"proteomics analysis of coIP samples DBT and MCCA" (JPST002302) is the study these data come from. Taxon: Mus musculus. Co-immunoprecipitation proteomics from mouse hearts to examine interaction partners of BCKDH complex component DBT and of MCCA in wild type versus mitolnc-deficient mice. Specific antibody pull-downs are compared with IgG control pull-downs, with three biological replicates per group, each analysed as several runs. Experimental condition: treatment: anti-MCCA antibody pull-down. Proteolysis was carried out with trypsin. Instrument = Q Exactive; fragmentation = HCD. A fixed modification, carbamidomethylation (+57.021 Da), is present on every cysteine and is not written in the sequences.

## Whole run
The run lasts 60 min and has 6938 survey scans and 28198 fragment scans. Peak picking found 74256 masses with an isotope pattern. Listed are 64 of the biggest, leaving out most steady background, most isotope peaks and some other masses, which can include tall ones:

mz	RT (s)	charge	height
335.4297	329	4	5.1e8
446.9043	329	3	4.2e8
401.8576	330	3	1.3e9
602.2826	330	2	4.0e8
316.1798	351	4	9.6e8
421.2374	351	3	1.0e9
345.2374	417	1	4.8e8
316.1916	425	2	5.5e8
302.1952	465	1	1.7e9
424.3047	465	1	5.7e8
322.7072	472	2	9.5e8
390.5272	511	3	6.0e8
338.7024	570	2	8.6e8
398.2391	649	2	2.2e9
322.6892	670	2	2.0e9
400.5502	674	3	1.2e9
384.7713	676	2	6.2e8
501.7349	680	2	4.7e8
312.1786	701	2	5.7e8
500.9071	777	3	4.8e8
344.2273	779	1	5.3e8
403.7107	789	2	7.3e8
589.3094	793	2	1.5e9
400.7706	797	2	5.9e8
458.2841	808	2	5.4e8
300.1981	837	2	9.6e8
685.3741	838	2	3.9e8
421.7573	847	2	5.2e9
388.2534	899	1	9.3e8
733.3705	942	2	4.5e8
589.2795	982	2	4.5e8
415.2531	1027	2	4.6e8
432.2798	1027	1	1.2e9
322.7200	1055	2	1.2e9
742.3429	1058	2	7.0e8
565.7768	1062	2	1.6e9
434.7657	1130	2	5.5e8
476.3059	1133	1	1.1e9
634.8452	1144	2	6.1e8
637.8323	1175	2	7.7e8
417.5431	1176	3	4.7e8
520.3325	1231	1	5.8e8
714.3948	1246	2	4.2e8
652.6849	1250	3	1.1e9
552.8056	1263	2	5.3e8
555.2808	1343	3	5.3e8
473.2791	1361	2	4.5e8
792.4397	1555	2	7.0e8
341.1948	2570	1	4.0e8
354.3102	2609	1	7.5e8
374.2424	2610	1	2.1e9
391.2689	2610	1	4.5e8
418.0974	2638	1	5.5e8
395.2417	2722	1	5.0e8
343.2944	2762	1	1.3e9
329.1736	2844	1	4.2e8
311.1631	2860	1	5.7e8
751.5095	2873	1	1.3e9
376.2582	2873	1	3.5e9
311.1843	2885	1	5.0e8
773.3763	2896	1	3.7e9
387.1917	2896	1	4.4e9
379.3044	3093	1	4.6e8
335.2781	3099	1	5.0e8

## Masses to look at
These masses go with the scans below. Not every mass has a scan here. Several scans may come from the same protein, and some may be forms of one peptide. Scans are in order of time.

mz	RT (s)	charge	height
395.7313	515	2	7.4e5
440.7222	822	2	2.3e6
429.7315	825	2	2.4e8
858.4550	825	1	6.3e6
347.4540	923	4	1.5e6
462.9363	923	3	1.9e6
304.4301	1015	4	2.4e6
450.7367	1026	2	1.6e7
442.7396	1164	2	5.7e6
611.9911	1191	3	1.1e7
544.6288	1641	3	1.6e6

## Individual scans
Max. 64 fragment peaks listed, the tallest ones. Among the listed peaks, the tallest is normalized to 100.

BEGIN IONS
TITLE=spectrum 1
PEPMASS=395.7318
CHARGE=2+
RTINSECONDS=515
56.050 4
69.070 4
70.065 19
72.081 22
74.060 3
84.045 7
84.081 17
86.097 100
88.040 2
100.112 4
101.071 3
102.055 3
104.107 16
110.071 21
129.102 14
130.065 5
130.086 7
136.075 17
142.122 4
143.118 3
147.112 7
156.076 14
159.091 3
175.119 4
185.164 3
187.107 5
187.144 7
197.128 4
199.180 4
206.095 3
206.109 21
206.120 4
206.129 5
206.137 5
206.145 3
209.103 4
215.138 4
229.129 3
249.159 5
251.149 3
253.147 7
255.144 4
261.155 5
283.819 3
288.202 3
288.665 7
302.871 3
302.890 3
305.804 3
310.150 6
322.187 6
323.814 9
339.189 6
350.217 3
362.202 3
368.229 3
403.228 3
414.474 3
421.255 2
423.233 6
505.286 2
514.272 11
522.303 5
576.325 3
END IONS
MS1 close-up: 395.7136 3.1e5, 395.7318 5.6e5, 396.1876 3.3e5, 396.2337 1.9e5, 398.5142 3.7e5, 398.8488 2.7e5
Fragment ions:
ion	m/z
y1 +H	156.076
y2 +V	255.144
y3 +L	368.229
y4 +H	505.286
y4²⁺	253.147
y5 +A	576.325
y5²⁺	288.665
y6²⁺ +T	339.189
b2 +IT	215.138
b4 +AH	423.233
y3-H2O	350.217
b2-H2O	197.128
a2	187.144
internal AH	209.103
internal HL	251.149
internal TAH	310.150
internal AHL	322.187
internal AHLV	421.255
imm V	72.081
imm T	74.060
imm L/I	86.097
imm H	110.071
Best candidate: ITAHLVH
Chance of being right: 99%
Could also be: none
Source protein: 3-ketoacyl-CoA thiolase, mitochondrial (Acaa2, Q8BWT1)

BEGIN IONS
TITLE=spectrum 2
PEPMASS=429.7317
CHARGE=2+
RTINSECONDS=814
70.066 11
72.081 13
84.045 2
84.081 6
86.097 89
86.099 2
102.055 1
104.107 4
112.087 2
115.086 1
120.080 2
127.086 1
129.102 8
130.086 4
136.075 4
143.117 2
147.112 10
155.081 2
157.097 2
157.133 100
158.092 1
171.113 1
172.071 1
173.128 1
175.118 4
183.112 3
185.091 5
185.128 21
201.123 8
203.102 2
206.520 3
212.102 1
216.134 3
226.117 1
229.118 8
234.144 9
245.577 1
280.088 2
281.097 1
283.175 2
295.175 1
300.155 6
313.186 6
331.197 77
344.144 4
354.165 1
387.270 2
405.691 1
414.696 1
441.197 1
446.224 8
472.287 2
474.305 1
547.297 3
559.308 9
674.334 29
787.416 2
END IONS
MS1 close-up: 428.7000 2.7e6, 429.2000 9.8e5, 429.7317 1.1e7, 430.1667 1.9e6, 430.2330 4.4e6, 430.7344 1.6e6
Fragment ions:
ion	m/z
y1 +K	147.112
y2 +S	234.144
y3 +P	331.197
y4 +D	446.224
y5 +L	559.308
y6 +D	674.334
y7 +L	787.416
b2 +AL	185.128
b3 +D	300.155
y1-H2O	129.102
y1-NH3	130.086
y2-H2O	216.134
y3-H2O	313.186
a2	157.133
internal PS-CO	157.097
internal PS	185.091
internal LD-CO	201.123
internal LD	229.118
internal DLD	344.144
internal DLDP	441.197
imm P	70.066
imm K-NH3	84.081
imm L/I	86.097
Best candidate: ALDLDPSK
Chance of being right: 99%
Could also be: none
Source protein: 3-ketoacyl-CoA thiolase, mitochondrial (Acaa2, Q8BWT1)

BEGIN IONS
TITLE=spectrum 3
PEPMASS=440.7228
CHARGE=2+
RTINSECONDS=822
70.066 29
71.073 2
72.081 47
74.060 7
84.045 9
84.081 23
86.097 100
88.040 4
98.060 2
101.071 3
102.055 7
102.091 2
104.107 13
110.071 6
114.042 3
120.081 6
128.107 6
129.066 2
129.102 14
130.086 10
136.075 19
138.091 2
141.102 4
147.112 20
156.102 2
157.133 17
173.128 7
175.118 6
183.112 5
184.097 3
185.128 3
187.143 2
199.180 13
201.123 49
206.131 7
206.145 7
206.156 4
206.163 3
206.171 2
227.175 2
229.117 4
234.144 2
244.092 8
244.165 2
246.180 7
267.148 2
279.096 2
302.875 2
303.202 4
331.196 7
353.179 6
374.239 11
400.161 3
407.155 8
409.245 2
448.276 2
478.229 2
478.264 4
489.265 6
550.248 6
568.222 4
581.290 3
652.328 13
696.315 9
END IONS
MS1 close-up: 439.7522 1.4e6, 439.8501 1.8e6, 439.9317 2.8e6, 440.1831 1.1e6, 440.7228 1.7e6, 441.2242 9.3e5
Relative to scan 2, this peptide measures about 21.98 Da heavier. Recurring here: that scan's b2, y1, y2 and y3. Shifted by that mass: scan 2's y5 to 581.290, y6 to 696.315.
Fragment ions:
ion	m/z
y1 +K	147.112
y2 +S	234.144
y3 +P	331.196
y5 +LD(+21.98)	581.290
y6 +D	696.315
b2 +AL	185.128
b5 +DLD(+21.98)	550.248
y1-H2O	129.102
y1-NH3	130.086
a2	157.133
imm P	70.066
imm K-NH3	84.081
imm L/I	86.097
imm D	88.040
Best candidate: ALDLDPSK, carrying a sodium ion in place of a proton (+21.982 Da) at an undetermined site
Chance of being right: 60%
Could also be: none
Source protein: 3-ketoacyl-CoA thiolase, mitochondrial (Acaa2, Q8BWT1), if the peptide is right

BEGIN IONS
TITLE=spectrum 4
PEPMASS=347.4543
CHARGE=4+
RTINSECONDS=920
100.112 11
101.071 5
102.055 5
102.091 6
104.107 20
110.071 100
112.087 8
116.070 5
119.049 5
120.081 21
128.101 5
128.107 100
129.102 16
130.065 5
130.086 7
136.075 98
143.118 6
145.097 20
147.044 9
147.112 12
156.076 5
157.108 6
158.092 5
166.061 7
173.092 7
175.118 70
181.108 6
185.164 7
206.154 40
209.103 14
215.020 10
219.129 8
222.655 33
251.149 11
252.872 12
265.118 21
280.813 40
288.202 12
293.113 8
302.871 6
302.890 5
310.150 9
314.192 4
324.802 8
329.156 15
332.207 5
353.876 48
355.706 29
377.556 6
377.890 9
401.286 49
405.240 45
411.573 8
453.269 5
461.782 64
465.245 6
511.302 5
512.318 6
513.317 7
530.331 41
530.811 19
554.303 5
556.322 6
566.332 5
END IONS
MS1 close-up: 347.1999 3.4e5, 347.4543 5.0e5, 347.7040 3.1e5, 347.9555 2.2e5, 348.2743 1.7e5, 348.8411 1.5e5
Fragment ions:
ion	m/z
y1 +R	175.118
y3²⁺ +LR	222.655
y5²⁺ +HE	355.706
y6²⁺ +V	405.240
y7²⁺ +L	461.782
y8³⁺ +H	353.876
y9³⁺ +A	377.556
b4	465.245
y1-H2O	157.108
y1-NH3	158.092
y2-NH3	314.192
y4-NH3	556.322
y7-NH3²⁺	453.269
a1	128.107
internal TA-CO	145.097
internal TA	173.092
internal AH-CO	181.108
internal AH	209.103
internal HL	251.149
internal TAH	310.150
imm E	102.055
imm H	110.071
imm R-NH3	112.087
Best candidate: (+42.01)-ITAHLVHELRR
Chance of being right: 85%
Could also be: none
Source protein: 3-ketoacyl-CoA thiolase, mitochondrial (Acaa2, Q8BWT1)

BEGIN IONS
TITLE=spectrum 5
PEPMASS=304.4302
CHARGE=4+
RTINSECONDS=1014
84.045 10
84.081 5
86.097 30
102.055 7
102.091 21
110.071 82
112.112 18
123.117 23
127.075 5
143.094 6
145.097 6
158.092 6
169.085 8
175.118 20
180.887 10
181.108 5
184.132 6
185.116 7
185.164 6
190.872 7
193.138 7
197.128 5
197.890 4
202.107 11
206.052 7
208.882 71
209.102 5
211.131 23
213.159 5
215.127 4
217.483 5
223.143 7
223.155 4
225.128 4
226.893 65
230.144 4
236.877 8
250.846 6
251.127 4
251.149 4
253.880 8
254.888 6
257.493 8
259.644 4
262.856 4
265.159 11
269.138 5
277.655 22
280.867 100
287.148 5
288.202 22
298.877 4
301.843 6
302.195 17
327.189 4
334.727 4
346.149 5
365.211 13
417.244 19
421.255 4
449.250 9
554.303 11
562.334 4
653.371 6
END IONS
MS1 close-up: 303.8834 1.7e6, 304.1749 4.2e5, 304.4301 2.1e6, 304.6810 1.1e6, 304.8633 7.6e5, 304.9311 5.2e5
Fragment ions:
ion	m/z
y1 +R	175.118
y2 +L	288.202
y3 +E	417.244
y4 +H	554.303
y4²⁺	277.655
y5 +V	653.371
y5²⁺	327.189
y7³⁺ +HL	301.843
b4	449.250
b4²⁺	225.128
b5 +L	562.334
y1-NH3	158.092
b2-H2O	223.143
a1	112.112
a2	213.159
a4	421.255
imm E-H2O	84.045
imm L/I	86.097
imm E	102.055
imm H	110.071
Best candidate: (+26.02)-ITAHLVHELR
Chance of being right: 80%
Could also be: none
Source protein: 3-ketoacyl-CoA thiolase, mitochondrial (Acaa2, Q8BWT1), if the peptide is right

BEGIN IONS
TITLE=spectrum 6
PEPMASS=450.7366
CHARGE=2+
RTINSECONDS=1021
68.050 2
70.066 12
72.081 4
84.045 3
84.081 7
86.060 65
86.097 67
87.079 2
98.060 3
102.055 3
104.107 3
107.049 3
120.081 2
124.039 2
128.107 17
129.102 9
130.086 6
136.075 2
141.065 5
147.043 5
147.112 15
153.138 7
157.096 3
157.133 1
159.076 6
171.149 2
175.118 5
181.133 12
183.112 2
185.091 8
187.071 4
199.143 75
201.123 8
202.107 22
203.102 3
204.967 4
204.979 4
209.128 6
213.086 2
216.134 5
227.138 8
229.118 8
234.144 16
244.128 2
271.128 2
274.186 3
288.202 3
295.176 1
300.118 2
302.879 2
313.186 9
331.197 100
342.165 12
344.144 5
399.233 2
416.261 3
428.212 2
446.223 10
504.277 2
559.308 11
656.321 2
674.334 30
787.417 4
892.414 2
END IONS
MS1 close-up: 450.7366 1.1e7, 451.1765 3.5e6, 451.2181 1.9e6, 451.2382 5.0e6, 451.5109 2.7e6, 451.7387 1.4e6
Compared with scan 2, this peptide measures about 42.01 Da heavier. Recurring here: scan 2's y1, y2, y3, y4, y5, y6 and y7. Shifted by that mass: that scan's b2 to 227.138, b3 to 342.165.
Fragment ions:
ion	m/z
y1 +K	147.112
y2 +S	234.144
y3 +P	331.197
y4 +D	446.223
y5 +L	559.308
y6 +D	674.334
y7 +L	787.417
b2 +(+42.01)-AL	227.138
b3 +D	342.165
y1-H2O	129.102
y1-NH3	130.086
y2-H2O	216.134
y3-H2O	313.186
y4-H2O	428.212
y6-H2O	656.321
b2-H2O	209.128
a1	86.060
a2	199.143
internal PS-CO	157.096
internal PS	185.091
internal LD-CO	201.123
internal DP	213.086
internal LD	229.118
internal DPS	300.118
internal DLD	344.144
imm P	70.066
imm K-NH3	84.081
imm L/I	86.097
Best candidate: (+42.01)-ALDLDPSK
Chance of being right: 90%
Could also be: none
Source protein: 3-ketoacyl-CoA thiolase, mitochondrial (Acaa2, Q8BWT1)

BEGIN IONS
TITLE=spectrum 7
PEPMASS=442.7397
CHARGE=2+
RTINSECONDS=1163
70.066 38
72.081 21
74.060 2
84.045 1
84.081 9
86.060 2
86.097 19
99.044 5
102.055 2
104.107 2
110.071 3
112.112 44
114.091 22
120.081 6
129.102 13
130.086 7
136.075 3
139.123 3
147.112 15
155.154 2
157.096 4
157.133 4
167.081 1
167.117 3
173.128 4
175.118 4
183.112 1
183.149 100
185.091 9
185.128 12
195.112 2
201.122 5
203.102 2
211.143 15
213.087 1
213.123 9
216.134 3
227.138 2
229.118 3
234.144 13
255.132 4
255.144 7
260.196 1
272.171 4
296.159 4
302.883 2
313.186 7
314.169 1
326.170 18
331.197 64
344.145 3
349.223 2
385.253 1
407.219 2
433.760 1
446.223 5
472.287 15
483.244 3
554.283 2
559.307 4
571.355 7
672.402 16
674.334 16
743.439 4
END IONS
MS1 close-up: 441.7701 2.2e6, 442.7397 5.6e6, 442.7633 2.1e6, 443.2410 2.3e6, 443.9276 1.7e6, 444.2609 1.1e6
Against scan 2, this peptide measures about 26.02 Da heavier. Shared peaks include scan 2's y1, y2, y3, y4, y5 and y6. Moved by the same mass: that scan's b2 to 211.143, b3 to 326.170.
Fragment ions:
ion	m/z
y1 +K	147.112
y2 +S	234.144
y3 +P	331.197
y4 +D	446.223
y5 +L	559.307
y6 +D	674.334
b2 +(+26.02)-AL	211.143
b3 +D	326.170
b5 +LD	554.283
y1-H2O	129.102
y1-NH3	130.086
y2-H2O	216.134
y3-H2O	313.186
y3-NH3	314.169
a2	183.149
internal PS-CO	157.096
internal PS-H2O	167.081
internal PS	185.091
internal LD-CO	201.122
internal DP	213.087
internal LD	229.118
internal DLD	344.145
imm P	70.066
imm K-NH3	84.081
imm L/I	86.097
Best candidate: (+26.02)-ALDLDPSK
Chance of being right: 85%
Could also be: none
Source protein: 3-ketoacyl-CoA thiolase, mitochondrial (Acaa2, Q8BWT1)

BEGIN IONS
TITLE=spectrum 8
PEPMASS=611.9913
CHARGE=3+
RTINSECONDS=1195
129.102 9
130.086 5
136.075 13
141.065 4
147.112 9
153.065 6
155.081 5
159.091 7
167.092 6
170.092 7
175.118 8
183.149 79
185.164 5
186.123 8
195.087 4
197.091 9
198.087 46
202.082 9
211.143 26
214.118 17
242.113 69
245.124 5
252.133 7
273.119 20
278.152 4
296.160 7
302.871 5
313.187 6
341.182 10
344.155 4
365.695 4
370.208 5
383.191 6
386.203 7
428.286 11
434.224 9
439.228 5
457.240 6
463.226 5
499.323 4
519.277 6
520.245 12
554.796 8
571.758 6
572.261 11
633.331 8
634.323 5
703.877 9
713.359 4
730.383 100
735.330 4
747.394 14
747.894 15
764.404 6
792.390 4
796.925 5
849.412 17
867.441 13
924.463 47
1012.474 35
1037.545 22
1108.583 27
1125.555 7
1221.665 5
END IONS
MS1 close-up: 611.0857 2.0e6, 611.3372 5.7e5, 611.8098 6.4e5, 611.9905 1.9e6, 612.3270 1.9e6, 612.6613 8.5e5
Fragment ions:
ion	m/z
y1 +R	175.118
y5	463.226
y6 +G	520.245
y7 +L	633.331
y8 +P	730.383
y8²⁺	365.695
y9 +H	867.441
y9²⁺	434.224
y10 +G	924.463
y11 +L	1037.545
y11²⁺	519.277
y12 +A	1108.583
y12²⁺	554.796
y13 +I	1221.665
y16²⁺ +GGA	703.877
y17²⁺ +S	747.394
y18²⁺ +V	796.925
b2 +(+26.02)-TN	242.113
b3 +V	341.182
y2-NH3	245.124
y8-NH3	713.359
a2	214.118
a3	313.187
internal GH-CO	167.092
internal PL-CO	183.149
internal GH	195.087
internal SGG	202.082
internal PL	211.143
internal SGGA	273.119
y17²⁺+i	747.894
Best candidate: (+26.02)-TNVSGGAIALGHPLGGSGSR
Chance of being right: 75%
Could also be: none
Source protein: 3-ketoacyl-CoA thiolase, mitochondrial (Acaa2, Q8BWT1), if the peptide is right

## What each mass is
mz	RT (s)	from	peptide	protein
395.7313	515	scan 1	ITAHLVH	Acaa2
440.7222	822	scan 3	ALDLDPSK + a sodium ion in place of a proton (+21.982 Da) (site open) (uncertain)	Acaa2, if the peptide is right
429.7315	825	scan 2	ALDLDPSK	Acaa2
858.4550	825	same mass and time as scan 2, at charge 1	ALDLDPSK	Acaa2
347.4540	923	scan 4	(+42.01)-ITAHLVHELRR	Acaa2
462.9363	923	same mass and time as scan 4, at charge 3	(+42.01)-ITAHLVHELRR	Acaa2
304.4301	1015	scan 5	(+26.02)-ITAHLVHELR (uncertain)	Acaa2, if the peptide is right
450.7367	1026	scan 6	(+42.01)-ALDLDPSK	Acaa2
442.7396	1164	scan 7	(+26.02)-ALDLDPSK	Acaa2
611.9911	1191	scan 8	(+26.02)-TNVSGGAIALGHPLGGSGSR (uncertain)	Acaa2, if the peptide is right
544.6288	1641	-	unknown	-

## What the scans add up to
- Scans 1, 2, 4, 6 and 7: 3 peptides of 3-ketoacyl-CoA thiolase, mitochondrial (Acaa2, Q8BWT1). These scans cover residues 333-340 and 361-371 of its 397 residues. Scans 3, 5 and 8 may belong here too.